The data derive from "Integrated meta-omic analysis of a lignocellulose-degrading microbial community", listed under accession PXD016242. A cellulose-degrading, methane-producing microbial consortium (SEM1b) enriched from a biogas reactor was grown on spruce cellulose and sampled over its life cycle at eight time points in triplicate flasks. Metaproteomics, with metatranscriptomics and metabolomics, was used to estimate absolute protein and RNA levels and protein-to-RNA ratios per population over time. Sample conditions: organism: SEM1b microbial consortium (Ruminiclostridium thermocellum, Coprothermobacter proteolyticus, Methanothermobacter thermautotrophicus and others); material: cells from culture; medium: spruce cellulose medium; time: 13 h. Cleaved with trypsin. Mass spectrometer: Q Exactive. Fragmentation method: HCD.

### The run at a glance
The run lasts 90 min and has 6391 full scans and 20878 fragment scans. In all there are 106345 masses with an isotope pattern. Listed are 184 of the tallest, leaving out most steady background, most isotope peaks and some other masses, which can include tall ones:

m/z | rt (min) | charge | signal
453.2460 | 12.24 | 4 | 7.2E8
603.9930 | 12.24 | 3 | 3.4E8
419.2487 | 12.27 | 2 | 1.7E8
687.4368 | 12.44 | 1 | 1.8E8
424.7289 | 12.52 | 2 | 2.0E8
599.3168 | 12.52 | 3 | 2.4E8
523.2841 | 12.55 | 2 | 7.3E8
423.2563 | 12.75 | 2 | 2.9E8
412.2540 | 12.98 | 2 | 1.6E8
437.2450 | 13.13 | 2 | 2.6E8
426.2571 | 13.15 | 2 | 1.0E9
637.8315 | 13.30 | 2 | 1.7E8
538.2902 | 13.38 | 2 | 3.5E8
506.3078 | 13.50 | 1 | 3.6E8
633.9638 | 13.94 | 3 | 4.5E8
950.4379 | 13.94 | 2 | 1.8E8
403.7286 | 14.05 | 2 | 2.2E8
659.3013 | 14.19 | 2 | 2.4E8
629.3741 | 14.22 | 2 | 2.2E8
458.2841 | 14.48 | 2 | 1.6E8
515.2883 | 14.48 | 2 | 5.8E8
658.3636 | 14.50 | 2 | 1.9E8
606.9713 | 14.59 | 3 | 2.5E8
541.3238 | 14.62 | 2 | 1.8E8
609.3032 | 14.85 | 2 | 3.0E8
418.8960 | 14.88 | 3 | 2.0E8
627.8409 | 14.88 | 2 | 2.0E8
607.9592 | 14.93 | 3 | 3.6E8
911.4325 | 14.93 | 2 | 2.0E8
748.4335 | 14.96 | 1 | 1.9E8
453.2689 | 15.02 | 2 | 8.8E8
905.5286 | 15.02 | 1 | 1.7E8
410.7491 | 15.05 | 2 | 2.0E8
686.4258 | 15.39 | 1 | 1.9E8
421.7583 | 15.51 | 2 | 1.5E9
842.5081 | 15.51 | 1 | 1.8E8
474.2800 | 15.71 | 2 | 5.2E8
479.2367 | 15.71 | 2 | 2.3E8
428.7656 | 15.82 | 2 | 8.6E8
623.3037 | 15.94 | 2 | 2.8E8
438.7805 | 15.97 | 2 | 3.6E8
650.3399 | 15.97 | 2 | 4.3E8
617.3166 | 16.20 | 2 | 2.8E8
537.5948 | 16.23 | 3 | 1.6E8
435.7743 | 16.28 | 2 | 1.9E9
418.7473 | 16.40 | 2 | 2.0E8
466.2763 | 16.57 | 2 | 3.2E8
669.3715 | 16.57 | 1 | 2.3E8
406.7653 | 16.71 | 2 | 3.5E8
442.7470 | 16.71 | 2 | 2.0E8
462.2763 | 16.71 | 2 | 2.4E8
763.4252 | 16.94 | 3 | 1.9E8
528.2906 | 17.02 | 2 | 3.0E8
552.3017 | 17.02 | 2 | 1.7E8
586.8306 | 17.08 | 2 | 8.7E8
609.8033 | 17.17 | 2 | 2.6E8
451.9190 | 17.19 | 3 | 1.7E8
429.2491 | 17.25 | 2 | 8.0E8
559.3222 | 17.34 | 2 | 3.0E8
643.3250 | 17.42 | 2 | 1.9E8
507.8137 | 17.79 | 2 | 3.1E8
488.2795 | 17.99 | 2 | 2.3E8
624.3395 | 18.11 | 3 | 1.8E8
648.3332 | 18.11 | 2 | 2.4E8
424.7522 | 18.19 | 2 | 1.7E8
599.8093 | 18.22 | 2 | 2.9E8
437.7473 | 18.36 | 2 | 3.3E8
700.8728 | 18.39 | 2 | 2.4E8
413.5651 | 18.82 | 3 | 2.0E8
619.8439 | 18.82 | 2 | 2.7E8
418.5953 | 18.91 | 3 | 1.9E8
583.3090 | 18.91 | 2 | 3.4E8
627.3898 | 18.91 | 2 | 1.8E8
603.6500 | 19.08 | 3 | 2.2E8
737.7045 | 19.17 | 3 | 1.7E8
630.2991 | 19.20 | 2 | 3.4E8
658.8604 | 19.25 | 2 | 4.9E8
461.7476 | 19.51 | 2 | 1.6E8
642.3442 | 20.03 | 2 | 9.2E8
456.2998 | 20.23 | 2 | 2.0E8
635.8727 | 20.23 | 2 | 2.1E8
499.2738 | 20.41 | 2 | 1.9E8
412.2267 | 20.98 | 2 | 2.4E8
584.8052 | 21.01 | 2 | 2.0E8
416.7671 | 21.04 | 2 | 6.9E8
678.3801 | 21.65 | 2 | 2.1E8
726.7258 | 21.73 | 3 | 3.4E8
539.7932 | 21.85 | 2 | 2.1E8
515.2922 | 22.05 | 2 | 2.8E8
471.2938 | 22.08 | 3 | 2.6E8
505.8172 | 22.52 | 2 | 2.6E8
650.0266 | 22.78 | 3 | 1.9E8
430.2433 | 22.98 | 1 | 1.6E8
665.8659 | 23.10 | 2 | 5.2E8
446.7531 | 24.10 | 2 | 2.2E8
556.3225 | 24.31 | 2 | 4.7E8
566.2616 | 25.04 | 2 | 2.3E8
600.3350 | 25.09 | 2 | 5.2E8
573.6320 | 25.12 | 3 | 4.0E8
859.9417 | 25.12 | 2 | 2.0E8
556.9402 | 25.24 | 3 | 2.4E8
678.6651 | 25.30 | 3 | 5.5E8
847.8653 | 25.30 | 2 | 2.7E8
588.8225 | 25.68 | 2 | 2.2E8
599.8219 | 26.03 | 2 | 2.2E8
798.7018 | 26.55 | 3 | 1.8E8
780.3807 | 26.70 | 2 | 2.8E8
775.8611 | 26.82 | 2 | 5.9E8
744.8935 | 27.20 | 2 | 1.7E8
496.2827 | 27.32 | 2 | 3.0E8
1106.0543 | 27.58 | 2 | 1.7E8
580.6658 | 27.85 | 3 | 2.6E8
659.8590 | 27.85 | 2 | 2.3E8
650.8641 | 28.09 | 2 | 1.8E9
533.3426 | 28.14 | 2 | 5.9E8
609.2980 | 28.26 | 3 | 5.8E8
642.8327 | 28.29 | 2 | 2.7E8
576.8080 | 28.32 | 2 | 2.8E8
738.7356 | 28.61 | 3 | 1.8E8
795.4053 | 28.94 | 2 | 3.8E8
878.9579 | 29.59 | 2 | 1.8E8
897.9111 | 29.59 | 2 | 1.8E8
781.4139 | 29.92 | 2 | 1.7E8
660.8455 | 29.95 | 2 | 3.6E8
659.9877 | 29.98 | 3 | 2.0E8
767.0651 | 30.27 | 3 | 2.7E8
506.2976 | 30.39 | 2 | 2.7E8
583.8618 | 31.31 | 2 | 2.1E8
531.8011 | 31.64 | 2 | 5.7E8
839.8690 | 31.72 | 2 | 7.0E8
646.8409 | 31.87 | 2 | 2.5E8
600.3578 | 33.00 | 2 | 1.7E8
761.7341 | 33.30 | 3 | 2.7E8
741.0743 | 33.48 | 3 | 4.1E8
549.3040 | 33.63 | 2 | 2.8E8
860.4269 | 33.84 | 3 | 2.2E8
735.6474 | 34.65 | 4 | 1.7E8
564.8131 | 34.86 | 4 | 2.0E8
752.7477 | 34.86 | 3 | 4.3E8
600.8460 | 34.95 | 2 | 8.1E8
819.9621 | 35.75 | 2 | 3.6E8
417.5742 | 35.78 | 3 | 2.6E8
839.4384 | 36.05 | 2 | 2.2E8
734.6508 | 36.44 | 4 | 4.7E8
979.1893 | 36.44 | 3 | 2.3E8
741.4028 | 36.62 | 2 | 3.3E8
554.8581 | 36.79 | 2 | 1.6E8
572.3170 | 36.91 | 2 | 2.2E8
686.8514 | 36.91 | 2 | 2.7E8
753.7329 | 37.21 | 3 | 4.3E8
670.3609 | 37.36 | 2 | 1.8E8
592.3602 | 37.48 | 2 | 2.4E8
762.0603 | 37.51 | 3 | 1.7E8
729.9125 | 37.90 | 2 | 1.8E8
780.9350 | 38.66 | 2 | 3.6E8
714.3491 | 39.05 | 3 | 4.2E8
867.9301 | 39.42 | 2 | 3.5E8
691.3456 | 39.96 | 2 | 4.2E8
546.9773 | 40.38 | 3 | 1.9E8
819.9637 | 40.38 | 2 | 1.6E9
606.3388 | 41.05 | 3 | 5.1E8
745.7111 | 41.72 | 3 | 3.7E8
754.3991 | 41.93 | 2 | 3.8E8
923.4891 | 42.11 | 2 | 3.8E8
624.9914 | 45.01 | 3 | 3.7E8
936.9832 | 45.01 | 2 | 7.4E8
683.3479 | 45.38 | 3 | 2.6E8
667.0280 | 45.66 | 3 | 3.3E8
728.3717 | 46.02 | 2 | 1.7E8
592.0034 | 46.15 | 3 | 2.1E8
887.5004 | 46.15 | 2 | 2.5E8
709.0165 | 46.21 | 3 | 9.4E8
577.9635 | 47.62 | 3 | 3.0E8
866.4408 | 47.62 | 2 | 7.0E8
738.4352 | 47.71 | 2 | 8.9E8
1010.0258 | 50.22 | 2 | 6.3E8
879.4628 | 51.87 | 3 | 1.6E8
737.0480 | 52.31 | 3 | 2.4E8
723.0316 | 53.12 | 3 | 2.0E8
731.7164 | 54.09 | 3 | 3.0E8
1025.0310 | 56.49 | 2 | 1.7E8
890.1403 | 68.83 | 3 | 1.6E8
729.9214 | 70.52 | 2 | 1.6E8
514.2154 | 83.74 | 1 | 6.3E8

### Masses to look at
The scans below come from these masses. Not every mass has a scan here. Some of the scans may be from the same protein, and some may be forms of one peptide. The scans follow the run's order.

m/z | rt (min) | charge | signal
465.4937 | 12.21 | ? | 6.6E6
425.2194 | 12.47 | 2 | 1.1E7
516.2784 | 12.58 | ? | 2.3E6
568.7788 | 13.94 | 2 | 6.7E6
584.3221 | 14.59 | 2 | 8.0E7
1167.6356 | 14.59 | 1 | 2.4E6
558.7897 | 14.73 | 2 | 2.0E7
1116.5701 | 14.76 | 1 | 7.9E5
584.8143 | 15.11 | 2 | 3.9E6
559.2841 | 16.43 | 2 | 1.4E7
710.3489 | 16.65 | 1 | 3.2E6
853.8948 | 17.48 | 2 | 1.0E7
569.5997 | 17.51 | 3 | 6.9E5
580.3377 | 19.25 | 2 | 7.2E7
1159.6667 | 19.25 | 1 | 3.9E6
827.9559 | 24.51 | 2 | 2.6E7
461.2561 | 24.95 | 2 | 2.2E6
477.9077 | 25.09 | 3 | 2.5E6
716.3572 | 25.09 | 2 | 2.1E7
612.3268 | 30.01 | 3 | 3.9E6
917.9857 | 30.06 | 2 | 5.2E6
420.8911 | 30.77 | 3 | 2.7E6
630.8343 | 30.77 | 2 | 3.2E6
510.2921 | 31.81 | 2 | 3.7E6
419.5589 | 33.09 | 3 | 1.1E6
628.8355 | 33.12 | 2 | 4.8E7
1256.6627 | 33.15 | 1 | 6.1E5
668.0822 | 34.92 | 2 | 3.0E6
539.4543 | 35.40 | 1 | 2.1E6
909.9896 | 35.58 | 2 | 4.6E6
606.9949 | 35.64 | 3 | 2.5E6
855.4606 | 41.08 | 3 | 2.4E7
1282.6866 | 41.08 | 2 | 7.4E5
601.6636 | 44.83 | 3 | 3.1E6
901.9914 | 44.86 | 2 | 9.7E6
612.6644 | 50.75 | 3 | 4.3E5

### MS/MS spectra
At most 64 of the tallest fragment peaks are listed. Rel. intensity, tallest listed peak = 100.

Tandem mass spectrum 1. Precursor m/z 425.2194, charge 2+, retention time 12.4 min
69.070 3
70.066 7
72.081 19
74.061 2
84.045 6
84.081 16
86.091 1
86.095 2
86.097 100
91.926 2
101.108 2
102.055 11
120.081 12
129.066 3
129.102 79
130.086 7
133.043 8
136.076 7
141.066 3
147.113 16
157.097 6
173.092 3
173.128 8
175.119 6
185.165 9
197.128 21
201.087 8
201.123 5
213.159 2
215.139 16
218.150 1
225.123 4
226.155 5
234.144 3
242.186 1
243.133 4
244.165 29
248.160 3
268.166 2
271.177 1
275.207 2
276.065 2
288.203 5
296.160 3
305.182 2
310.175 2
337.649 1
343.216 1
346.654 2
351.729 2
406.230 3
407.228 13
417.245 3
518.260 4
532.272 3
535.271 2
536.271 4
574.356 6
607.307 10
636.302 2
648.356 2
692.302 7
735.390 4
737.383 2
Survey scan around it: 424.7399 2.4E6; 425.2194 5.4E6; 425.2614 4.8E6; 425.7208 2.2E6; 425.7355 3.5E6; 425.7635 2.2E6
Interpretation: ELAEYPK
How sure: 90%
Next best: none in contention
Source protein: 4Fe-4S binding protein (HA285_05495, A0A7J4MXD8, Methanothermobacter thermautotrophicus)
Fragment annotation: 70.066 is imm P; 84.045 is imm E-H2O; 84.081 is imm K-NH3; 86.097 is imm L/I; 101.108 is imm K; 102.055 is a1; 129.102 is y1-H2O; 130.086 is y1-NH3; 136.076 is imm Y; 147.113 is y1; 173.092 is internal AE-CO; 201.087 is internal AE; 215.139 is a2; 225.123 is b2-H2O; 226.155 is y2-H2O; 243.133 is b2; 244.165 is y2; 296.160 is b3-H2O; 407.228 is y3; 518.260 is y4-H2O; 536.271 is y4; 607.307 is y5

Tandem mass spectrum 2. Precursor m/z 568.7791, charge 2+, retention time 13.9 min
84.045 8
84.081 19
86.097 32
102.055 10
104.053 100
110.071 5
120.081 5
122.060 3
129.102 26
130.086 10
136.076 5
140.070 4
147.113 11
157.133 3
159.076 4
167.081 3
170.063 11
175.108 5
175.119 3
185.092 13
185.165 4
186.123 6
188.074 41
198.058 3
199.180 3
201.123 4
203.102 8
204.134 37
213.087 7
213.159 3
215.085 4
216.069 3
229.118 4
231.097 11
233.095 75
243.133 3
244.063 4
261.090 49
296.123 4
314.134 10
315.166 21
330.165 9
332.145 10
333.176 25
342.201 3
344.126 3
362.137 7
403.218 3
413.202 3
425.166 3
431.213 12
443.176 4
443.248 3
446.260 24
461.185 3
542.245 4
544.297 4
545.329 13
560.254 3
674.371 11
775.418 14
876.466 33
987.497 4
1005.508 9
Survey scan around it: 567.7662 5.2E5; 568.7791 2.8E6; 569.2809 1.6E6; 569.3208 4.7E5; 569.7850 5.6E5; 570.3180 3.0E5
Interpretation: METTEVIEGK
How sure: 99%
Next best: none in contention
Source protein: 4Fe-4S binding protein (HA285_05495, A0A7J4MXD8, Methanothermobacter thermautotrophicus)
Fragment annotation: 84.045 is imm E-H2O; 84.081 is imm K-NH3; 86.097 is imm L/I; 102.055 is imm E; 104.053 is imm M; 129.102 is y1-H2O; 130.086 is y1-NH3; 147.113 is y1; 175.108 is internal TT-CO; 185.092 is internal TT-H2O; 185.165 is internal VI-CO; 186.123 is y2-H2O; 201.123 is internal EV-CO; 203.102 is internal TT; 204.134 is y2; 213.087 is internal ET-H2O; 213.159 is internal VI; 229.118 is internal EV; 231.097 is internal ET; 233.095 is a2; 243.133 is internal IE; 261.090 is b2; 314.134 is internal ETT-H2O; 315.166 is y3-H2O; 330.165 is internal TEV; 332.145 is internal ETT; 333.176 is y3; 342.201 is internal EVI; 344.126 is b3-H2O; 362.137 is b3; 431.213 is internal TTEV; 443.248 is internal TEVI; 446.260 is y4; 461.185 is internal ETTE; 545.329 is y5; 674.371 is y6; 775.418 is y7; 876.466 is y8; 987.497 is y9-H2O; 1005.508 is y9

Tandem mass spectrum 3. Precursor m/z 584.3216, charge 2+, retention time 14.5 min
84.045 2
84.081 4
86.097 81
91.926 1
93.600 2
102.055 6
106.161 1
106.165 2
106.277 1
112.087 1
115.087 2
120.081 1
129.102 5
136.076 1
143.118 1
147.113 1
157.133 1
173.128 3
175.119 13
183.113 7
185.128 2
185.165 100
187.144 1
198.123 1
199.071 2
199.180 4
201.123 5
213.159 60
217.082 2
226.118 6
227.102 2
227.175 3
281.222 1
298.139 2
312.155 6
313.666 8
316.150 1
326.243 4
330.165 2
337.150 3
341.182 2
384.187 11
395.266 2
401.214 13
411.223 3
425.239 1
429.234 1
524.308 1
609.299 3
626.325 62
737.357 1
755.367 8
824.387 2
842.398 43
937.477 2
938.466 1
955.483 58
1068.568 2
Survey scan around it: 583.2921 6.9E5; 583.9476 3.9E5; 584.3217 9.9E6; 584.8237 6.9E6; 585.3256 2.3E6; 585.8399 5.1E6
Interpretation: VILSEPQPER
How sure: 99%
Next best: none in contention
Source protein: L-threonine 3-dehydrogenase Tdh (tdh, L7VMY8, Thermoclostridium stercorarium)
Fragment annotation: 84.045 is imm E-H2O; 86.097 is imm L/I; 102.055 is imm E; 112.087 is imm R-NH3; 173.128 is internal LS-CO; 175.119 is y1; 183.113 is internal LS-H2O; 185.165 is a2; 198.123 is internal PQ-CO; 199.071 is internal SE-H2O; 199.180 is internal IL-CO; 201.123 is internal LS; 213.159 is b2; 217.082 is internal SE; 226.118 is internal PQ; 227.102 is internal EP; 227.175 is internal IL; 312.155 is internal LSE-H2O; 313.666 is y5 2+; 326.243 is b3; 330.165 is internal LSE; 384.187 is y3-NH3; 395.266 is b4-H2O; 401.214 is y3; 524.308 is b5-H2O; 609.299 is y5-NH3; 626.325 is y5; 737.357 is y6-H2O; 755.367 is y6; 824.387 is y7-H2O; 842.398 is y7; 937.477 is y8-H2O; 955.483 is y8; 1068.568 is y9

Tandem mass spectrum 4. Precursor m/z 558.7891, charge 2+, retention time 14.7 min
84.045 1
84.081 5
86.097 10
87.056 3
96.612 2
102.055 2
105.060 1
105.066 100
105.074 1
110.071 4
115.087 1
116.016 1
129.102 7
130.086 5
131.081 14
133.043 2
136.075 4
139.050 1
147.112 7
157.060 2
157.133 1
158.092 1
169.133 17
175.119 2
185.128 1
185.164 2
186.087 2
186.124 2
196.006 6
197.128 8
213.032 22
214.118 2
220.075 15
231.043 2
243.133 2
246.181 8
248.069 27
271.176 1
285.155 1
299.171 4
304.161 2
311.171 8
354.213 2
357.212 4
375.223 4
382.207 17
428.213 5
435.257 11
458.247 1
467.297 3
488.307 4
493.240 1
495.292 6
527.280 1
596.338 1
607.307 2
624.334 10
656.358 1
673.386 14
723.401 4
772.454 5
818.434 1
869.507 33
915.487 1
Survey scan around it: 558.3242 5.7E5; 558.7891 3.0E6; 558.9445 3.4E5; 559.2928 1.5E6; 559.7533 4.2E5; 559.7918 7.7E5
Interpretation: SC[+57.0215]PVNAIEVK
How sure: 99%
Next best: none in contention
Source protein: a variant or close relative of 4Fe-4S binding protein (HA285_05495, A0A7J4MXD8, Methanothermobacter thermautotrophicus)
Fragment annotation: 84.045 is imm E-H2O; 84.081 is imm K-NH3; 86.097 is imm L/I; 87.056 is imm N; 102.055 is imm E; 129.102 is y1-H2O; 130.086 is y1-NH3; 133.043 is imm C(cam); 147.112 is y1; 220.075 is a2; 246.181 is y2; 248.069 is b2; 285.155 is internal VNA; 299.171 is internal NAI; 311.171 is internal PVN; 357.212 is y3-H2O; 375.223 is y3; 382.207 is internal PVNA; 428.213 is internal NAIE; 435.257 is y8 2+; 488.307 is y4; 495.292 is internal PVNAI; 624.334 is internal PVNAIE; 656.358 is y6-NH3; 673.386 is y6; 772.454 is y7; 869.507 is y8

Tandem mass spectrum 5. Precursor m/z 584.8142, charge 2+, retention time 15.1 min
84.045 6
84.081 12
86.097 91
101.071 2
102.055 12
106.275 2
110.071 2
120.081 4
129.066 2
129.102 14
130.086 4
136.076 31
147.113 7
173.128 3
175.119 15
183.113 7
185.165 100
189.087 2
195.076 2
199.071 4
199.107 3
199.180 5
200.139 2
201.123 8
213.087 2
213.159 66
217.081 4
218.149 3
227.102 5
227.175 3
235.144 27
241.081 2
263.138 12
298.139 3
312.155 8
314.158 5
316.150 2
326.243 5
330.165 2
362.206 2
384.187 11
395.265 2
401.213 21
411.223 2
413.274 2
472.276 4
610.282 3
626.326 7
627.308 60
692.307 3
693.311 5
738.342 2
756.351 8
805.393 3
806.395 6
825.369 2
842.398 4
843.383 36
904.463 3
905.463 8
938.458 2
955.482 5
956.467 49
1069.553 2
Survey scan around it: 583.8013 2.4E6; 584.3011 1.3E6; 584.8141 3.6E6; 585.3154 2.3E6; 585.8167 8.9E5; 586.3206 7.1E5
Compared with scan 3, this peptide measures about 0.99 Da heavier. Recurring here: that scan's b2, b3, y1 and y3. Shifted by that mass, divided by the ion's charge: scan 3's y5 to 627.308, y5 2+ to 314.158, y6 to 756.351, y7 to 843.383, y8 to 956.467.
Interpretation: VILSEPQ[+0.9840]PER
How sure: 98%
Next best: none in contention
Source protein: L-threonine 3-dehydrogenase Tdh (tdh, L7VMY8, Thermoclostridium stercorarium)
Fragment annotation: 84.045 is imm E-H2O; 86.097 is imm L/I; 102.055 is imm E; 173.128 is internal LS-CO; 175.119 is y1; 183.113 is internal LS-H2O; 185.165 is a2; 189.087 is internal SE-CO; 199.071 is internal SE-H2O; 199.107 is internal EP-CO; 199.180 is internal IL-CO; 201.123 is internal LS; 213.159 is b2; 217.081 is internal SE; 227.102 is internal EP; 227.175 is internal IL; 312.155 is internal LSE-H2O; 314.158 is y5 2+; 326.243 is b3; 330.165 is internal LSE; 384.187 is y3-NH3; 395.265 is b4-H2O; 401.213 is y3; 413.274 is b4; 610.282 is y5-NH3; 627.308 is y5; 738.342 is y6-H2O; 756.351 is y6; 825.369 is y7-H2O; 843.383 is y7; 938.458 is y8-H2O; 956.467 is y8; 1069.553 is y9

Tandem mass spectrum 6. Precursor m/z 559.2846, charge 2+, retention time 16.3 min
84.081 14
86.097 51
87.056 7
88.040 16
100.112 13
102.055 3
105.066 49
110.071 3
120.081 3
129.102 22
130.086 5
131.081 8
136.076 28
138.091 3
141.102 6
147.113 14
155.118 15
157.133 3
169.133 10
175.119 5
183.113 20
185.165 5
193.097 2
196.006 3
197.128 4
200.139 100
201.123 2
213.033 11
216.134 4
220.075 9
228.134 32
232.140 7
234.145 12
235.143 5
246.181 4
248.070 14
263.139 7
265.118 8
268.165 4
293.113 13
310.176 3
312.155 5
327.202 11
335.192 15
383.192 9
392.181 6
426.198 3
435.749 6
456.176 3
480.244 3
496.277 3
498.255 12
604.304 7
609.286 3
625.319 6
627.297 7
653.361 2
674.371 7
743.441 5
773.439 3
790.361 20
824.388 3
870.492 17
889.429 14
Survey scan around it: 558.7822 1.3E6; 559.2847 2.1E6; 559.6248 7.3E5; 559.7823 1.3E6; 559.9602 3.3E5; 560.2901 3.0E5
Interpretation: SC[+57.0215]PVDAIEVK
How sure: 90%
Next best: none in contention
Source protein: 4Fe-4S binding protein (HA285_05495, A0A7J4MXD8, Methanothermobacter thermautotrophicus)
Fragment annotation: 84.081 is imm K-NH3; 86.097 is imm L/I; 88.040 is imm D; 102.055 is imm E; 129.102 is y1-H2O; 130.086 is y1-NH3; 147.113 is y1; 220.075 is a2; 246.181 is y2; 248.070 is b2; 435.749 is y8 2+; 674.371 is y6; 773.439 is y7; 870.492 is y8

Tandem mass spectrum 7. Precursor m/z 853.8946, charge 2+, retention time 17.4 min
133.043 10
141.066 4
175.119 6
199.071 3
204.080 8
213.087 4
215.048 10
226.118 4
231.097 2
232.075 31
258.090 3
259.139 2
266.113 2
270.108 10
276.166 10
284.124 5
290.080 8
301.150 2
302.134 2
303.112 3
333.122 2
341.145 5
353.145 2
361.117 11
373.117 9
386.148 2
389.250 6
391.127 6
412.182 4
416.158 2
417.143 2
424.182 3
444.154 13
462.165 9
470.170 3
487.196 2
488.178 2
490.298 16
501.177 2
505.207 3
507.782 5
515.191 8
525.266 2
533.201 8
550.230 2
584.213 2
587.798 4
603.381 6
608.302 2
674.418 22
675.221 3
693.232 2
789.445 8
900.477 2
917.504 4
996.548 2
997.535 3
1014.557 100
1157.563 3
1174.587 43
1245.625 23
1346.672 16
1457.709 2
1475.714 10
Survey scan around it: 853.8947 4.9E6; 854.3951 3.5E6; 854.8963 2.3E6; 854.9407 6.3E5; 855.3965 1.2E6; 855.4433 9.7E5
Interpretation: AC[+57.0215]ETAC[+57.0215]PQDAITITR
How sure: 99%
Next best: none in contention
Source protein: 4Fe-4S binding protein (HA285_05495, A0A7J4MXD8, Methanothermobacter thermautotrophicus)
Fragment annotation: 133.043 is imm C(cam); 175.119 is y1; 204.080 is a2; 213.087 is internal ET-H2O; 226.118 is internal PQ; 231.097 is internal ET; 232.075 is b2; 258.090 is internal C[+57.0215]P; 259.139 is y2-NH3; 276.166 is y2; 284.124 is internal ETA-H2O; 290.080 is internal C[+57.0215]E; 302.134 is internal ETA; 333.122 is a3; 341.145 is internal PQD; 361.117 is b3; 373.117 is internal C[+57.0215]ET-H2O; 386.148 is internal C[+57.0215]PQ; 389.250 is y3; 391.127 is internal C[+57.0215]ET; 412.182 is internal PQDA; 444.154 is b4-H2O; 462.165 is b4; 490.298 is y4; 501.177 is internal C[+57.0215]PQD; 505.207 is a5; 507.782 is y9 2+; 515.191 is b5-H2O; 525.266 is internal PQDAI; 533.201 is b5; 587.798 is y10 2+; 603.381 is y5; 674.418 is y6; 675.221 is b6-H2O; 693.232 is b6; 789.445 is y7; 900.477 is y8-NH3; 917.504 is y8; 996.548 is y9-H2O; 997.535 is y9-NH3; 1014.557 is y9; 1157.563 is y10-NH3; 1174.587 is y10; 1245.625 is y11; 1346.672 is y12; 1457.709 is y13-H2O; 1475.714 is y13

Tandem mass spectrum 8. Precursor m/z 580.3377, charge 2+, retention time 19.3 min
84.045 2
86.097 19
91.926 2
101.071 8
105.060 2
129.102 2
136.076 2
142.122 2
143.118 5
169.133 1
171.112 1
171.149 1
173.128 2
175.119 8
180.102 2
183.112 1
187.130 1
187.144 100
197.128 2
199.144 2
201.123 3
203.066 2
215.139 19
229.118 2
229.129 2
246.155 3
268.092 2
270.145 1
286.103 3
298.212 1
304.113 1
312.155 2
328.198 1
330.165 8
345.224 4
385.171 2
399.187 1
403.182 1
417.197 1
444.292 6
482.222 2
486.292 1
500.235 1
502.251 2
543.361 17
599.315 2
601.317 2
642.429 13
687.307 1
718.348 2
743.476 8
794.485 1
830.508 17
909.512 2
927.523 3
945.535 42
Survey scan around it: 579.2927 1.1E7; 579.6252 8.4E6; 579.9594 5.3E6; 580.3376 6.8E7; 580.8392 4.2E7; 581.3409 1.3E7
Interpretation: TLDSTVVVVAR
How sure: 99%
Next best: none in contention
Source protein: L-threonine 3-dehydrogenase Tdh (tdh, L7VMY8, Thermoclostridium stercorarium)
Fragment annotation: 86.097 is imm L/I; 143.118 is internal VA-CO; 171.112 is internal VA; 171.149 is internal VV-CO; 173.128 is internal TV-CO; 175.119 is y1; 183.112 is internal TV-H2O; 187.144 is a2; 197.128 is b2-H2O; 199.144 is internal VV; 201.123 is internal TV; 203.066 is internal DS; 215.139 is b2; 229.118 is internal LD; 229.129 is y2-NH3; 246.155 is y2; 286.103 is internal DST-H2O; 298.212 is internal VVV; 304.113 is internal DST; 312.155 is b3-H2O; 328.198 is y3-NH3; 330.165 is b3; 345.224 is y3; 399.187 is b4-H2O; 403.182 is internal DSTV; 417.197 is b4; 444.292 is y4; 500.235 is b5-H2O; 543.361 is y5; 642.429 is y6; 743.476 is y7; 830.508 is y8; 927.523 is y9-H2O; 945.535 is y9

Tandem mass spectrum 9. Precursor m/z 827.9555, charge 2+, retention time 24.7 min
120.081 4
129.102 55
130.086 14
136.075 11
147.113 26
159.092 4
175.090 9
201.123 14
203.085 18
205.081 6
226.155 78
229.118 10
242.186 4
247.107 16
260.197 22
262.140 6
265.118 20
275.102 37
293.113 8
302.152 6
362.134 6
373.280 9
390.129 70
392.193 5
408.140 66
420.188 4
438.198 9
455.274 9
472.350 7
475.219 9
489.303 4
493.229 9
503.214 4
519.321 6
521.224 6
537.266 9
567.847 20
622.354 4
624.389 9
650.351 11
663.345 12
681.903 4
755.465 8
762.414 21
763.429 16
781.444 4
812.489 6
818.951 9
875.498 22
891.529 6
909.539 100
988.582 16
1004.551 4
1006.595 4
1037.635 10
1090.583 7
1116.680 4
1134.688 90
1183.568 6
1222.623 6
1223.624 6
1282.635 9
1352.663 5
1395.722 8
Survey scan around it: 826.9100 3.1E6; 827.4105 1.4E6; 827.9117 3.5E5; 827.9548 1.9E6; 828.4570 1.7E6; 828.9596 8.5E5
Interpretation: unknown

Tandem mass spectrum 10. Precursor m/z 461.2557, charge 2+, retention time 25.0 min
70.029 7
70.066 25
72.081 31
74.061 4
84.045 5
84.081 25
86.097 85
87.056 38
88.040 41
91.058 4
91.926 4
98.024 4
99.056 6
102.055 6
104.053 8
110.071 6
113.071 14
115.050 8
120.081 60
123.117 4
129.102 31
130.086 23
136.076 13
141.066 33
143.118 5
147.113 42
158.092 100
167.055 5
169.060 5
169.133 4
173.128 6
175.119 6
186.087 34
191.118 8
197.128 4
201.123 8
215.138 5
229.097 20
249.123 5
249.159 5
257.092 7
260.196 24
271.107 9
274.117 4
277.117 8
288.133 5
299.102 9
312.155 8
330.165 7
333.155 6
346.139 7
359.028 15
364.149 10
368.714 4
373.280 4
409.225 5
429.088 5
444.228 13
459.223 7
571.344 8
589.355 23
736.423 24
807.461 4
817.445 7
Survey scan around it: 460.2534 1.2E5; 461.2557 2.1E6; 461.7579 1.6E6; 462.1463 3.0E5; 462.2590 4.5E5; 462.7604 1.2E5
Interpretation: NAFESLLK
How sure: 85%
Next best: none in contention
Source protein: 4Fe-4S binding protein (HA285_05495, A0A7J4MXD8, Methanothermobacter thermautotrophicus)
Fragment annotation: 84.045 is imm E-H2O; 84.081 is imm K-NH3; 86.097 is imm L/I; 87.056 is a1; 102.055 is imm E; 120.081 is imm F; 129.102 is y1-H2O; 130.086 is y1-NH3; 147.113 is y1; 158.092 is a2; 169.060 is b2-NH3; 173.128 is internal SL-CO; 186.087 is b2; 201.123 is internal SL; 249.123 is internal FE-CO; 260.196 is y2; 277.117 is internal FE; 312.155 is internal ESL-H2O; 330.165 is internal ESL; 333.155 is b3; 346.139 is internal FES-H2O; 364.149 is internal FES; 368.714 is y6 2+; 373.280 is y3; 571.344 is y5-H2O; 589.355 is y5; 736.423 is y6; 807.461 is y7

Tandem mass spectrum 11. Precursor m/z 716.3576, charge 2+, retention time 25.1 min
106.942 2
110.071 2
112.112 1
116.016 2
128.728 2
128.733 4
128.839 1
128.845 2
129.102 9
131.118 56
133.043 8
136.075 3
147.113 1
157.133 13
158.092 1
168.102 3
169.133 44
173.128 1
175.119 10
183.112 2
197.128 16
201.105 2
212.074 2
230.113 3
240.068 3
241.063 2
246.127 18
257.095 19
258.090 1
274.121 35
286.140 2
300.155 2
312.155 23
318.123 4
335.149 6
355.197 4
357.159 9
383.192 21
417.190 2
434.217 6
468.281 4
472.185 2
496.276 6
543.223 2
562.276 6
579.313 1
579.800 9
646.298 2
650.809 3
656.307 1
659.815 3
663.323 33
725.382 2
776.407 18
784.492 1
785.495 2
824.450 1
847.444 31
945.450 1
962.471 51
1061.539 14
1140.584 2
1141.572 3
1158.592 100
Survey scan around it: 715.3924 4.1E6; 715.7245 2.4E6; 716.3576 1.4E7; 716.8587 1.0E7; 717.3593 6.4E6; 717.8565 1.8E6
Interpretation: IC[+57.0215]PVDAITQVC[+57.0215]R
How sure: 99%
Next best: none in contention
Source protein: 4Fe-4S binding protein (HA285_05495, A0A7J4MXD8, Methanothermobacter thermautotrophicus)
Fragment annotation: 133.043 is imm C(cam); 158.092 is y1-NH3; 169.133 is internal PV-CO; 175.119 is y1; 197.128 is internal PV; 230.113 is internal TQ; 246.127 is a2; 258.090 is internal C[+57.0215]P; 274.121 is b2; 286.140 is internal VDA; 300.155 is internal DAI; 312.155 is internal PVD; 318.123 is y2-NH3; 335.149 is y2; 357.159 is internal C[+57.0215]PV; 383.192 is internal PVDA; 417.190 is y3-NH3; 434.217 is y3; 472.185 is internal C[+57.0215]PVD; 496.276 is internal PVDAI; 562.276 is y4; 579.800 is y10 2+; 646.298 is y5-NH3; 650.809 is y11-H2O 2+; 656.307 is b6; 659.815 is y11 2+; 663.323 is y5; 776.407 is y6; 847.444 is y7; 945.450 is y8-NH3; 962.471 is y8; 1061.539 is y9; 1140.584 is y10-H2O; 1141.572 is y10-NH3; 1158.592 is y10

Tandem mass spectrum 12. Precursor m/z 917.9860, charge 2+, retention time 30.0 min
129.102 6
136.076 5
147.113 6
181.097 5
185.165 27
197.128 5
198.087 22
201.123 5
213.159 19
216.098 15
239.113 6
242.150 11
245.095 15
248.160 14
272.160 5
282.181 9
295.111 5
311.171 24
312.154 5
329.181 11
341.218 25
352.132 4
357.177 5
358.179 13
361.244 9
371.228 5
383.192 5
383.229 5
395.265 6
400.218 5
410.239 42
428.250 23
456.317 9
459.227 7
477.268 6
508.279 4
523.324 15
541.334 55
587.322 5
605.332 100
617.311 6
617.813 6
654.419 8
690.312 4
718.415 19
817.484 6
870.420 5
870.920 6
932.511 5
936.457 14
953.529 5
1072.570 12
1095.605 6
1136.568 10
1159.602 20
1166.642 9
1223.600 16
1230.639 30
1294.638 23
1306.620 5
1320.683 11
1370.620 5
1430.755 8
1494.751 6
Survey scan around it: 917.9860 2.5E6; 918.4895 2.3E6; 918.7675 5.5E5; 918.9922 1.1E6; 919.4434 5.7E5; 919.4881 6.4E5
Interpretation: VIQSIASGM[+15.9949]DVLPM[+15.9949]ITK
How sure: 99%
Next best: none in contention
Source protein: L-threonine 3-dehydrogenase Tdh (tdh, L7VMY8, Thermoclostridium stercorarium)
Fragment annotation: 129.102 is y1-H2O; 147.113 is y1; 185.165 is a2; 198.087 is internal QS-H2O; 201.123 is internal SI; 213.159 is b2; 216.098 is internal QS; 242.150 is internal IQ; 245.095 is internal PM[+15.9949]; 248.160 is y2; 272.160 is internal SIA; 311.171 is internal IQS-H2O; 329.181 is internal IQS; 341.218 is b3; 358.179 is internal LPM[+15.9949]; 361.244 is y3; 400.218 is internal QSIA; 410.239 is b4-H2O; 428.250 is b4; 459.227 is internal PM[+15.9949]IT; 508.279 is y4; 523.324 is b5-H2O; 541.334 is b5; 587.322 is y5-H2O; 605.332 is y5; 654.419 is y6-CH4SO; 718.415 is y6; 817.484 is y7; 932.511 is y8; 1072.570 is y10-CH4SO; 1136.568 is y10; 1159.602 is y11-CH4SO; 1166.642 is b12-CH4SO; 1223.600 is y11; 1230.639 is b12; 1294.638 is y12; 1430.755 is y14-CH4SO; 1494.751 is y14

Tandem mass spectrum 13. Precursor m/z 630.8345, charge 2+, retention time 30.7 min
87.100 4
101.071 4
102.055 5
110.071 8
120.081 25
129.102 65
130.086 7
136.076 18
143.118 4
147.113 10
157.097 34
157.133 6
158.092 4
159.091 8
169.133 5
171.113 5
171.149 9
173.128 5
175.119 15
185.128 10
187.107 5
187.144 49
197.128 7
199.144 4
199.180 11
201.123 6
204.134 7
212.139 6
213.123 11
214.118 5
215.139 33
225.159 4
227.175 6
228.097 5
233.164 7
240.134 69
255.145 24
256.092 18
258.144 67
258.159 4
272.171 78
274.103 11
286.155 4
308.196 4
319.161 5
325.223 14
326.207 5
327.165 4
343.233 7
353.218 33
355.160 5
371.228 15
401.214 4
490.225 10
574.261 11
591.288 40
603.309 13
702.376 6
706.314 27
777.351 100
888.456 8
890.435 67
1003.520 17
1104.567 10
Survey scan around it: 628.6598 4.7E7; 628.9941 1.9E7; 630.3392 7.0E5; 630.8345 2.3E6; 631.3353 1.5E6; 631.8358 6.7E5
Interpretation: GVTLIADW[+3.9949]EPR
How sure: 90%
Next best: none in contention
Source protein: L-threonine 3-dehydrogenase Tdh (tdh, L7VMY8, Thermoclostridium stercorarium)
Fragment annotation: 102.055 is imm E; 129.102 is a2; 157.097 is b2; 157.133 is internal IA-CO; 158.092 is y1-NH3; 159.091 is imm W; 173.128 is internal VT-CO; 175.119 is y1; 185.128 is internal IA; 187.144 is internal TL-CO; 197.128 is internal TL-H2O; 199.180 is internal LI-CO; 201.123 is internal VT; 215.139 is internal TL; 227.175 is internal LI; 240.134 is b3-H2O; 255.145 is y2-NH3; 258.144 is b3; 272.171 is y2; 343.233 is a4; 353.218 is b4-H2O; 371.228 is b4; 401.214 is y3; 574.261 is y4-NH3; 591.288 is y4; 706.314 is y5; 777.351 is y6; 890.435 is y7; 1003.520 is y8; 1104.567 is y9

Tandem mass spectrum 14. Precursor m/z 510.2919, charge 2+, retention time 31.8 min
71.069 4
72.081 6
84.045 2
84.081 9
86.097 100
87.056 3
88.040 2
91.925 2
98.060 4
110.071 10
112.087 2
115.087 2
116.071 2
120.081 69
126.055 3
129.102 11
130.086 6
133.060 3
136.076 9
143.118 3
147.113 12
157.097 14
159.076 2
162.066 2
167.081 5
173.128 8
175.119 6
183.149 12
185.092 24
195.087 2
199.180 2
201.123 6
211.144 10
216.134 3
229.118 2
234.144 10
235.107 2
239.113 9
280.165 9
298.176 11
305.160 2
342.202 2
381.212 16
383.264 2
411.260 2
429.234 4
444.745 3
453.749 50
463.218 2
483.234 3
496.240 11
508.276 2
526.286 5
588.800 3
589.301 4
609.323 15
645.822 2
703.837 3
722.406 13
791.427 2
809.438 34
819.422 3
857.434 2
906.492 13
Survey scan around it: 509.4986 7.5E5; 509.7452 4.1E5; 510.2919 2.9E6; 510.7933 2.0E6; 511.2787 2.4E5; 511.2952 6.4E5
Interpretation: IPSIIDFSK
How sure: 99%
Next best: none in contention
Source protein: 4Fe-4S ferredoxin-type domain-containing protein (Cthe_1172, A3DEM5, Acetivibrio thermocellus)
Fragment annotation: 84.081 is imm K-NH3; 86.097 is imm L/I; 88.040 is imm D; 120.081 is imm F; 129.102 is y1-H2O; 130.086 is y1-NH3; 147.113 is y1; 157.097 is internal PS-CO; 167.081 is internal PS-H2O; 173.128 is internal SI-CO; 183.149 is a2; 185.092 is internal PS; 201.123 is internal SI; 211.144 is b2; 216.134 is y2-H2O; 229.118 is internal ID; 234.144 is y2; 235.107 is internal FS; 280.165 is b3-H2O; 298.176 is b3; 342.202 is internal IID; 381.212 is y3; 383.264 is a4; 411.260 is b4; 429.234 is internal SIID; 444.745 is y8-H2O 2+; 453.749 is y8 2+; 463.218 is internal IDFS; 496.240 is y4; 526.286 is internal PSIID; 609.323 is y5; 722.406 is y6; 791.427 is y7-H2O; 809.438 is y7; 906.492 is y8

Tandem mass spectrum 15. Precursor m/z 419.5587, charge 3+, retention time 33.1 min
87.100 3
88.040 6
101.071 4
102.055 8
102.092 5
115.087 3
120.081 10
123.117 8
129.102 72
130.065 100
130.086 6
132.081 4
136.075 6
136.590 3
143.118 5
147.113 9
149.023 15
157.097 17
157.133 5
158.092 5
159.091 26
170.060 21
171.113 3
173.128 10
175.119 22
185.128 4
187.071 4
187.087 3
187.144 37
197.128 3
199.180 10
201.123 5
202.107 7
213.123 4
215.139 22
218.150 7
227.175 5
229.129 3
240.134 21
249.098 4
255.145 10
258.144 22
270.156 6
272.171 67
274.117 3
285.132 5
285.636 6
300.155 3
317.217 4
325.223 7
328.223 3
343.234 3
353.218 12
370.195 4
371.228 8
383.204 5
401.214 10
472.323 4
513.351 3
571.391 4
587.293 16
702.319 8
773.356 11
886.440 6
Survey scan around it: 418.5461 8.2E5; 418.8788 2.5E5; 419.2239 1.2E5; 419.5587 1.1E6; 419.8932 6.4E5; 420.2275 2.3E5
Compared with scan 13, the neutral mass is about 4.00 Da lighter. Recurring here: that scan's b2, b3, b4, y1, y2 and y3. Shifted by that mass: scan 13's y4 to 587.293, y5 to 702.319, y6 to 773.356, y7 to 886.440.
Interpretation: GVTLIADWEPR
How sure: 99%
Next best: none in contention
Source protein: L-threonine 3-dehydrogenase Tdh (tdh, L7VMY8, Thermoclostridium stercorarium)
Fragment annotation: 88.040 is imm D; 102.055 is imm E; 129.102 is a2; 136.590 is y2 2+; 157.097 is b2; 157.133 is internal IA-CO; 158.092 is y1-NH3; 159.091 is imm W; 173.128 is internal VT-CO; 175.119 is y1; 185.128 is internal IA; 187.071 is internal AD; 187.144 is internal TL-CO; 197.128 is internal TL-H2O; 199.180 is internal LI-CO; 201.123 is internal VT; 215.139 is internal TL; 227.175 is internal LI; 240.134 is b3-H2O; 255.145 is y2-NH3; 258.144 is b3; 272.171 is y2; 285.636 is y4-NH3 2+; 300.155 is internal IAD; 328.223 is internal TLI; 343.234 is a4; 353.218 is b4-H2O; 371.228 is b4; 383.204 is y3-H2O; 401.214 is y3; 587.293 is y4; 702.319 is y5; 773.356 is y6; 886.440 is y7

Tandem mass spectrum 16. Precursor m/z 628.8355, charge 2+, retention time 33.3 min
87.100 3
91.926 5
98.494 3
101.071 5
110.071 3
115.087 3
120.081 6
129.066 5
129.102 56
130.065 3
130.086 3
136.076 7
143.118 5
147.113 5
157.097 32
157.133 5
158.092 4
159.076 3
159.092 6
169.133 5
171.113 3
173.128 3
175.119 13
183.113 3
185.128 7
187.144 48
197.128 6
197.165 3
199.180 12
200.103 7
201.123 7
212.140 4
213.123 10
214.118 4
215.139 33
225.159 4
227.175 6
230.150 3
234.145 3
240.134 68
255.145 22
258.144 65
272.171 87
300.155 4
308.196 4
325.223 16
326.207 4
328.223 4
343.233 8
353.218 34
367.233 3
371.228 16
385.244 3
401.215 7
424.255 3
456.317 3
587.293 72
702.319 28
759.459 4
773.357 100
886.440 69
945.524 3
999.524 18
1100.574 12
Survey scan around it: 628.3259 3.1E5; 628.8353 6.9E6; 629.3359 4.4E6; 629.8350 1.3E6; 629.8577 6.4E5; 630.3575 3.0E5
Same neutral mass as scan 15, at another charge and at about the same time. Shared peaks include scan 15's b4, y1, y2, y3, y4, y5, y6 and y7.
Interpretation: GVTLIADWEPR
How sure: 99%
Next best: none in contention
Source protein: L-threonine 3-dehydrogenase Tdh (tdh, L7VMY8, Thermoclostridium stercorarium)
Fragment annotation: 129.102 is a2; 157.097 is b2; 157.133 is internal IA-CO; 158.092 is y1-NH3; 159.092 is imm W; 173.128 is internal VT-CO; 175.119 is y1; 183.113 is internal VT-H2O; 185.128 is internal IA; 187.144 is internal TL-CO; 197.128 is internal TL-H2O; 199.180 is internal LI-CO; 201.123 is internal VT; 215.139 is internal TL; 227.175 is internal LI; 230.150 is a3; 240.134 is b3-H2O; 255.145 is y2-NH3; 258.144 is b3; 272.171 is y2; 300.155 is internal IAD; 328.223 is internal TLI; 343.233 is a4; 353.218 is b4-H2O; 371.228 is b4; 401.215 is y3; 587.293 is y4; 702.319 is y5; 773.357 is y6; 886.440 is y7; 999.524 is y8; 1100.574 is y9

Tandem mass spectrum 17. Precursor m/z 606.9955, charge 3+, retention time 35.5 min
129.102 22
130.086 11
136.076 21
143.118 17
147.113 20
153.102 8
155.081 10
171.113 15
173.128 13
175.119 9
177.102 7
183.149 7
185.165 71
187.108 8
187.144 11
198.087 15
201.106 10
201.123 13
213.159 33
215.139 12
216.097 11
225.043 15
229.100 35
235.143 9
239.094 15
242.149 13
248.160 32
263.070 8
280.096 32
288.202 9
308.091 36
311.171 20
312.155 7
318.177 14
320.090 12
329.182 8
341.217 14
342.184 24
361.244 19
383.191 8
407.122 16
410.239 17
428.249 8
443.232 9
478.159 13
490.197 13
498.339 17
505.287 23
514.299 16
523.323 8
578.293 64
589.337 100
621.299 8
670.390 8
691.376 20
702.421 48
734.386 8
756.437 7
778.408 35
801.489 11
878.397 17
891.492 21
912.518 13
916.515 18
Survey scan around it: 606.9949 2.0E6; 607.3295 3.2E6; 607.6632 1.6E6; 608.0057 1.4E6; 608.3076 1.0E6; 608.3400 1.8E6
Compared with scan 12, this peptide measures about 15.99 Da lighter. The peaks in common include scan 12's b2, b3, b4, y1, y2 and y3. Shifted by that mass: scan 12's y5 to 589.337, y6 to 702.421, y7 to 801.489, y8 to 916.515.
Interpretation: VIQSIASGM[+15.9949]DVLPMITK
How sure: 99%
Next best: none in contention
Source protein: L-threonine 3-dehydrogenase Tdh (tdh, L7VMY8, Thermoclostridium stercorarium)
Fragment annotation: 129.102 is y1-H2O; 130.086 is y1-NH3; 147.113 is y1; 185.165 is a2; 198.087 is internal ASG-H2O; 213.159 is b2; 216.097 is internal ASG; 248.160 is y2; 311.171 is internal IQS-H2O; 320.090 is internal GM[+15.9949]D; 329.182 is internal IQS; 341.217 is b3; 342.184 is internal LPM; 361.244 is y3; 407.122 is internal SGM[+15.9949]D; 410.239 is b4-H2O; 428.249 is b4; 443.232 is internal PMIT; 523.323 is b5-H2O; 589.337 is y5; 702.421 is y6; 801.489 is y7; 916.515 is y8

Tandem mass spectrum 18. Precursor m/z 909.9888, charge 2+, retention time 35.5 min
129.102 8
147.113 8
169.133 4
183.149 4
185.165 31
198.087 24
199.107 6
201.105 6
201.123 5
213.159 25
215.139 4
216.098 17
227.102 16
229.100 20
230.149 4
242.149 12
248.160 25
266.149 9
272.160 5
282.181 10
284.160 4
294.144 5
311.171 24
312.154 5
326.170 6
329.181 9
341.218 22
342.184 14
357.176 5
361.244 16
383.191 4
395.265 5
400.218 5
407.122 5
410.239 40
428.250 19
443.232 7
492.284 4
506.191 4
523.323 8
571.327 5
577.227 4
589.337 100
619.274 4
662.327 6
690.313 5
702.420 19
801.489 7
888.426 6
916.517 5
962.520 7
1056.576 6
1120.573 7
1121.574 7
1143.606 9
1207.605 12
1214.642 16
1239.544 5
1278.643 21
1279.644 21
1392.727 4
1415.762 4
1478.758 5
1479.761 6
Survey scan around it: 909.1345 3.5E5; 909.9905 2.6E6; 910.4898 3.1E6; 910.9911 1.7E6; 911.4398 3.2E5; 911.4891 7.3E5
The same neutral mass as scan 17, at another charge and at about the same time. Shared peaks include scan 17's b4, y1, y2, y3, y5, y6, y7 and y8.
Interpretation: VIQSIASGM[+15.9949]DVLPMITK
How sure: 99%
Next best: none in contention
Source protein: L-threonine 3-dehydrogenase Tdh (tdh, L7VMY8, Thermoclostridium stercorarium)
Fragment annotation: 129.102 is y1-H2O; 147.113 is y1; 185.165 is a2; 198.087 is internal QS-H2O; 201.105 is internal PM-CO; 201.123 is internal SI; 213.159 is b2; 215.139 is internal IT; 216.098 is internal QS; 229.100 is internal PM; 230.149 is y2-H2O; 242.149 is internal IQ; 248.160 is y2; 272.160 is internal SIA; 311.171 is internal IQS-H2O; 329.181 is internal IQS; 341.218 is b3; 342.184 is internal LPM; 361.244 is y3; 400.218 is internal QSIA; 407.122 is internal SGM[+15.9949]D; 410.239 is b4-H2O; 428.250 is b4; 443.232 is internal PMIT; 492.284 is y4; 523.323 is b5-H2O; 571.327 is y5-H2O; 589.337 is y5; 702.420 is y6; 801.489 is y7; 916.517 is y8; 1056.576 is y10-CH4SO; 1120.573 is y10; 1121.574 is y10 isotope; 1143.606 is y11-CH4SO; 1207.605 is y11; 1214.642 is y12-CH4SO; 1278.643 is y12; 1279.644 is y12 isotope; 1478.758 is y14; 1479.761 is y14 isotope

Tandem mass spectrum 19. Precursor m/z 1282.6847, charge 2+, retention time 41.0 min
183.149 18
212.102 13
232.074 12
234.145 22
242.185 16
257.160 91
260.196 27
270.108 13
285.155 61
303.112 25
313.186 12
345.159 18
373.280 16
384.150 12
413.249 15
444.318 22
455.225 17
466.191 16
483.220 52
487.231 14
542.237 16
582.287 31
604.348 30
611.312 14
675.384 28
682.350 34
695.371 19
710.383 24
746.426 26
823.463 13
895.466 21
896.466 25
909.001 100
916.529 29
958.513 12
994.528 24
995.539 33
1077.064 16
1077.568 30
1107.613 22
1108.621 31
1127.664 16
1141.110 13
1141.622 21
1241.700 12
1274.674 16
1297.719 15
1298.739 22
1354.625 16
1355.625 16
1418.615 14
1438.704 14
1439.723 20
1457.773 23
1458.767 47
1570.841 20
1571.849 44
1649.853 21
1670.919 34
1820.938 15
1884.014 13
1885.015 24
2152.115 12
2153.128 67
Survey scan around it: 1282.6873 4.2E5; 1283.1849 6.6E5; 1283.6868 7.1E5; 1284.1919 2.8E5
Interpretation: GGGIKPGDNVVIC[+57.0215]GGGPIGIAAC[+57.0215]AILK
How sure: 99%
Next best: none in contention
Source protein: L-threonine 3-dehydrogenase Tdh (tdh, L7VMY8, Thermoclostridium stercorarium)
Fragment annotation: 212.102 is internal GGP; 242.185 is y2-H2O; 257.160 is a4; 260.196 is y2; 270.108 is internal PGD; 285.155 is b4; 303.112 is internal AAC[+57.0215]; 313.186 is internal NVV; 345.159 is internal C[+57.0215]AI; 373.280 is y3; 384.150 is internal PGDN; 413.249 is b5; 444.318 is y4; 483.220 is internal PGDNV; 582.287 is internal PGDNVV; 604.348 is y5; 675.384 is y6; 682.350 is b8; 746.426 is y7; 895.466 is b10; 916.529 is y9; 994.528 is b11; 1107.613 is b12; 1108.621 is b12 isotope; 1297.719 is y14; 1438.704 is b16; 1457.773 is y15; 1570.841 is y16; 2152.115 is y22

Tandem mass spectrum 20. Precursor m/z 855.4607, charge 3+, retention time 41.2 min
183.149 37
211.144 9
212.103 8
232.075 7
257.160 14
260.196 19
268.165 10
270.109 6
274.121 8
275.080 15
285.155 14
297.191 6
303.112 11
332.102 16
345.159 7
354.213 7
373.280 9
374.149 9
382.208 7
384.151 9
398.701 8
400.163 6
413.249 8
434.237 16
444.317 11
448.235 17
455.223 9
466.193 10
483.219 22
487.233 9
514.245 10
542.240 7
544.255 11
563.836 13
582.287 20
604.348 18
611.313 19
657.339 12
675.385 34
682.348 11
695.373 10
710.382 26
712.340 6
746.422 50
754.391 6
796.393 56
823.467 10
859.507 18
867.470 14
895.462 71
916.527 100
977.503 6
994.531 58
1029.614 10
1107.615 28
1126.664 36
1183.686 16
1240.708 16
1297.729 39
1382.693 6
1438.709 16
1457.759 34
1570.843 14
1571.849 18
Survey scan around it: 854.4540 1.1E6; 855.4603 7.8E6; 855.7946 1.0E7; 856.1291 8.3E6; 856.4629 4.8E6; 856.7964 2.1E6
Same neutral mass as scan 19, at another charge and at about the same time. Recurring here: scan 19's y4, y5, y6, y7, y9, y14, y15 and y16.
Interpretation: GGGIKPGDNVVIC[+57.0215]GGGPIGIAAC[+57.0215]AILK
How sure: 99%
Next best: none in contention
Source protein: L-threonine 3-dehydrogenase Tdh (tdh, L7VMY8, Thermoclostridium stercorarium)
Fragment annotation: 183.149 is internal PI-CO; 211.144 is internal PI; 212.103 is internal GGP; 232.075 is internal AC[+57.0215]; 257.160 is a4; 260.196 is y2; 268.165 is internal GPI; 270.109 is internal PGD; 274.121 is internal IC[+57.0215]; 275.080 is internal C[+57.0215]GG; 285.155 is b4; 303.112 is internal AAC[+57.0215]; 332.102 is internal C[+57.0215]GGG; 345.159 is internal C[+57.0215]AI; 373.280 is y3; 374.149 is internal AAC[+57.0215]A; 384.151 is internal PGDN; 398.701 is b9 2+; 413.249 is b5; 444.317 is y4; 448.235 is b10 2+; 483.219 is internal PGDNV; 563.836 is y11 2+; 582.287 is internal PGDNVV; 604.348 is y5; 675.385 is y6; 682.348 is b8; 746.422 is y7; 796.393 is b9; 859.507 is y8; 867.470 is a10; 895.462 is b10; 916.527 is y9; 977.503 is b11-NH3; 994.531 is b11; 1029.614 is y10; 1107.615 is b12; 1126.664 is y11; 1183.686 is y12; 1240.708 is y13; 1297.729 is y14; 1438.709 is b16; 1457.759 is y15; 1570.843 is y16; 1571.849 is y16 isotope

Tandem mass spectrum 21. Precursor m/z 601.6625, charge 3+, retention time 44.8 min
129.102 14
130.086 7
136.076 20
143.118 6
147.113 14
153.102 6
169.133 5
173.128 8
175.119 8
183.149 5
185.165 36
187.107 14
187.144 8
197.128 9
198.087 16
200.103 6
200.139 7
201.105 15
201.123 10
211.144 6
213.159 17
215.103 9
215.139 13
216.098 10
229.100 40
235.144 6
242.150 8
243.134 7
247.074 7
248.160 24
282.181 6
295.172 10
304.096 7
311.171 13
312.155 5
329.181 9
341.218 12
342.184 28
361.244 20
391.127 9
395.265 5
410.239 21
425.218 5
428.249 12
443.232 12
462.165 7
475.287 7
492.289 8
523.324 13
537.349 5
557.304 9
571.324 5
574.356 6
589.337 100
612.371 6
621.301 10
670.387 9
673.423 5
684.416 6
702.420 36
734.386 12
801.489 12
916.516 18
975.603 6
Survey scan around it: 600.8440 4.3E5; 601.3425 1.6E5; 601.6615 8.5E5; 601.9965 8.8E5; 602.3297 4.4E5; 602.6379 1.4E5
Relative to scan 18, the neutral mass is about 16.00 Da lighter. Recurring here: scan 18's y1, y2, y3, y4, y5, y6, y7 and y8.
Interpretation: VIQSIASGMDVLPMITK
How sure: 99%
Next best: none in contention
Source protein: L-threonine 3-dehydrogenase Tdh (tdh, L7VMY8, Thermoclostridium stercorarium)
Fragment annotation: 129.102 is y1-H2O; 130.086 is y1-NH3; 147.113 is y1; 173.128 is internal SI-CO; 183.149 is internal LP-CO; 185.165 is a2; 187.107 is internal DV-CO; 187.144 is internal IT-CO; 197.128 is internal IT-H2O; 198.087 is internal QS-H2O; 201.105 is internal PM-CO; 201.123 is internal SI; 211.144 is internal LP; 213.159 is b2; 215.103 is internal DV; 215.139 is internal IT; 216.098 is internal QS; 229.100 is internal PM; 242.150 is internal IQ; 247.074 is internal MD; 248.160 is y2; 295.172 is y5 2+; 304.096 is internal GMD; 311.171 is internal IQS-H2O; 329.181 is internal IQS; 341.218 is b3; 342.184 is internal LPM; 361.244 is y3; 391.127 is internal SGMD; 410.239 is b4-H2O; 428.249 is b4; 443.232 is internal PMIT; 492.289 is y4; 523.324 is b5-H2O; 571.324 is y5-H2O; 589.337 is y5; 612.371 is b6; 684.416 is y6-H2O; 702.420 is y6; 801.489 is y7; 916.516 is y8

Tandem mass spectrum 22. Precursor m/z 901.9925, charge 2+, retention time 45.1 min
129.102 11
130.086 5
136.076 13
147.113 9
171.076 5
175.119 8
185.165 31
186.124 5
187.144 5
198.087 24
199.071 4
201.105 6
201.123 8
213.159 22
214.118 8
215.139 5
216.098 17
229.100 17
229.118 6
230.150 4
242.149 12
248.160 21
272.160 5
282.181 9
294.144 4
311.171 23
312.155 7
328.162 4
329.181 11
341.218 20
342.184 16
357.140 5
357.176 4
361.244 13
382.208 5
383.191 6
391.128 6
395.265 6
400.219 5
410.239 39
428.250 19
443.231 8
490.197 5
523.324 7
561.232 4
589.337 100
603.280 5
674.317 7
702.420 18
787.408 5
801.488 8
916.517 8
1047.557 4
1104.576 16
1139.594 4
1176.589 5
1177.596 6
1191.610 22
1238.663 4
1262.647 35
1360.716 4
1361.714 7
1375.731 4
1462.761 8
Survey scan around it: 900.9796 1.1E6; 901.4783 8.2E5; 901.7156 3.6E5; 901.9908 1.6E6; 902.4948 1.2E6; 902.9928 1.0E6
Same neutral mass as scan 21, at another charge and at about the same time. Shared peaks include scan 21's b4, y1, y2, y3, y5, y6, y7 and y8.
Interpretation: VIQSIASGMDVLPMITK
How sure: 99%
Next best: none in contention
Source protein: L-threonine 3-dehydrogenase Tdh (tdh, L7VMY8, Thermoclostridium stercorarium)
Fragment annotation: 129.102 is y1-H2O; 130.086 is y1-NH3; 147.113 is y1; 185.165 is a2; 187.144 is internal IT-CO; 198.087 is internal QS-H2O; 201.105 is internal PM-CO; 201.123 is internal SI; 213.159 is b2; 215.139 is internal IT; 216.098 is internal QS; 229.100 is internal PM; 230.150 is y2-H2O; 242.149 is internal IQ; 248.160 is y2; 272.160 is internal SIA; 311.171 is internal IQS-H2O; 329.181 is internal IQS; 341.218 is b3; 342.184 is internal LPM; 361.244 is y3; 391.128 is internal SGMD; 400.219 is internal QSIA; 410.239 is b4-H2O; 428.250 is b4; 443.231 is internal PMIT; 523.324 is b5-H2O; 589.337 is y5; 702.420 is y6; 787.408 is y15-NH3 2+; 801.488 is y7; 916.517 is y8; 1047.557 is y9; 1104.576 is y10; 1191.610 is y11; 1262.647 is y12; 1375.731 is y13; 1462.761 is y14

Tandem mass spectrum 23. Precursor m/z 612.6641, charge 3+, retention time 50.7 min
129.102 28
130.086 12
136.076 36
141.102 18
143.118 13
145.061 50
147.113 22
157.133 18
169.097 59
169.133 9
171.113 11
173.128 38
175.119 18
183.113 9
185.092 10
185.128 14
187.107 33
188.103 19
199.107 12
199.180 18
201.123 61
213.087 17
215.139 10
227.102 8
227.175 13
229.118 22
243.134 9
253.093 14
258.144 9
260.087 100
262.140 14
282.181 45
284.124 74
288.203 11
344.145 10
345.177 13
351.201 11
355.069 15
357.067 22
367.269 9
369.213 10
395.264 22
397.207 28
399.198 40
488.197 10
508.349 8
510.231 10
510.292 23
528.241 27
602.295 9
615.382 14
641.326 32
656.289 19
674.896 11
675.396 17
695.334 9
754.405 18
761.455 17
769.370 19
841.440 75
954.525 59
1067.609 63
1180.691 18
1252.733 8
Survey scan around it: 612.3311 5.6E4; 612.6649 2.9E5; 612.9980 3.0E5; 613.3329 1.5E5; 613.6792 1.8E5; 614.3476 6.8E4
Interpretation: M[+15.9949]INLNPEFVPTIVFGK via the M+1 peak
How sure: 40%
Next best: none in contention
Source protein: 4Fe-4S ferredoxin-type domain-containing protein (Cthe_1172, A3DEM5, Acetivibrio thermocellus), if the peptide is right
Fragment annotation: 129.102 is y1-H2O; 130.086 is y1-NH3; 147.113 is y1; 187.107 is y2-NH3; 282.181 is y5 2+; 351.201 is y3; 602.295 is b5; 761.455 is y7

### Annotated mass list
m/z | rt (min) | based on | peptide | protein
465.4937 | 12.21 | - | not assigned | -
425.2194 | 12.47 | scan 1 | ELAEYPK | 4Fe-4S binding protein (A0A7J4MXD8)
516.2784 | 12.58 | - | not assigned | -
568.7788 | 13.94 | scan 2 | METTEVIEGK | 4Fe-4S binding protein (A0A7J4MXD8)
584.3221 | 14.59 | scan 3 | VILSEPQPER | tdh
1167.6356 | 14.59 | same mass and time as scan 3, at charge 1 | VILSEPQPER | tdh
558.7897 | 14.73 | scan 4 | SC[+57.0215]PVNAIEVK | a variant or close relative of 4Fe-4S binding protein (A0A7J4MXD8)
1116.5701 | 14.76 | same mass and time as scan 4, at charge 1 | SC[+57.0215]PVNAIEVK | a variant or close relative of 4Fe-4S binding protein (A0A7J4MXD8)
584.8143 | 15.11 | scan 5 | VILSEPQ[+0.9840]PER | tdh
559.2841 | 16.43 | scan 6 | SC[+57.0215]PVDAIEVK | 4Fe-4S binding protein (A0A7J4MXD8)
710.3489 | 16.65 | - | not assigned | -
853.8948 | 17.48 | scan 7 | AC[+57.0215]ETAC[+57.0215]PQDAITITR | 4Fe-4S binding protein (A0A7J4MXD8)
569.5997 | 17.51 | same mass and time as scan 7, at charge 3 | AC[+57.0215]ETAC[+57.0215]PQDAITITR | 4Fe-4S binding protein (A0A7J4MXD8)
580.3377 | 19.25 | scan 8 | TLDSTVVVVAR | tdh
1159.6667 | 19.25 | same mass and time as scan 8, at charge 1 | TLDSTVVVVAR | tdh
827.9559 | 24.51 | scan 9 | not assigned | -
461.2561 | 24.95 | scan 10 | NAFESLLK | 4Fe-4S binding protein (A0A7J4MXD8)
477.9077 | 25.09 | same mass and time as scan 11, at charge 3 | IC[+57.0215]PVDAITQVC[+57.0215]R | 4Fe-4S binding protein (A0A7J4MXD8)
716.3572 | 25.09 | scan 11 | IC[+57.0215]PVDAITQVC[+57.0215]R | 4Fe-4S binding protein (A0A7J4MXD8)
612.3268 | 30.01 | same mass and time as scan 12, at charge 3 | VIQSIASGM[+15.9949]DVLPM[+15.9949]ITK | tdh
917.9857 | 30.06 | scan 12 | VIQSIASGM[+15.9949]DVLPM[+15.9949]ITK | tdh
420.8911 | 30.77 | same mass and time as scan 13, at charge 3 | GVTLIADW[+3.9949]EPR | tdh
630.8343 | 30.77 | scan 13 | GVTLIADW[+3.9949]EPR | tdh
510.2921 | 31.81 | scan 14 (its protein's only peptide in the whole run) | IPSIIDFSK | 4Fe-4S ferredoxin-type domain-containing protein (A3DEM5) (rests on one peptide)
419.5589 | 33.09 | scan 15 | GVTLIADWEPR | tdh
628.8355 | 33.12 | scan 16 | GVTLIADWEPR | tdh
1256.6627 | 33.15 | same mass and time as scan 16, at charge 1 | GVTLIADWEPR | tdh
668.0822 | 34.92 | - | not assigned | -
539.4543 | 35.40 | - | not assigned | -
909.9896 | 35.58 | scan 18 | VIQSIASGM[+15.9949]DVLPMITK | tdh
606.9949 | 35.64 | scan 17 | VIQSIASGM[+15.9949]DVLPMITK | tdh
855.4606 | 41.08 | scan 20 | GGGIKPGDNVVIC[+57.0215]GGGPIGIAAC[+57.0215]AILK | tdh
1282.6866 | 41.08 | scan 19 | GGGIKPGDNVVIC[+57.0215]GGGPIGIAAC[+57.0215]AILK | tdh
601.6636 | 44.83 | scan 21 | VIQSIASGMDVLPMITK | tdh
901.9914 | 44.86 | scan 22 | VIQSIASGMDVLPMITK | tdh
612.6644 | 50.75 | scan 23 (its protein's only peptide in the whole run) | M[+15.9949]INLNPEFVPTIVFGK via the M+1 peak (only a guess) | 4Fe-4S ferredoxin-type domain-containing protein (A3DEM5), if the peptide is right (rests on one peptide)

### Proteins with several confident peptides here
- Scans 1, 2, 4, 6, 7, 10 and 11: 7 peptides of 4Fe-4S binding protein (HA285_05495, A0A7J4MXD8, Methanothermobacter thermautotrophicus) or of its close relatives.
- Scans 3, 5, 8, 12, 13, 15, 16, 17, 18, 19, 20, 21 and 22: 5 peptides of L-threonine 3-dehydrogenase Tdh (tdh, L7VMY8, Thermoclostridium stercorarium). These scans cover residues 7-17, 210-236, 243-252, 311-321 and 355-371 of its 399 residues.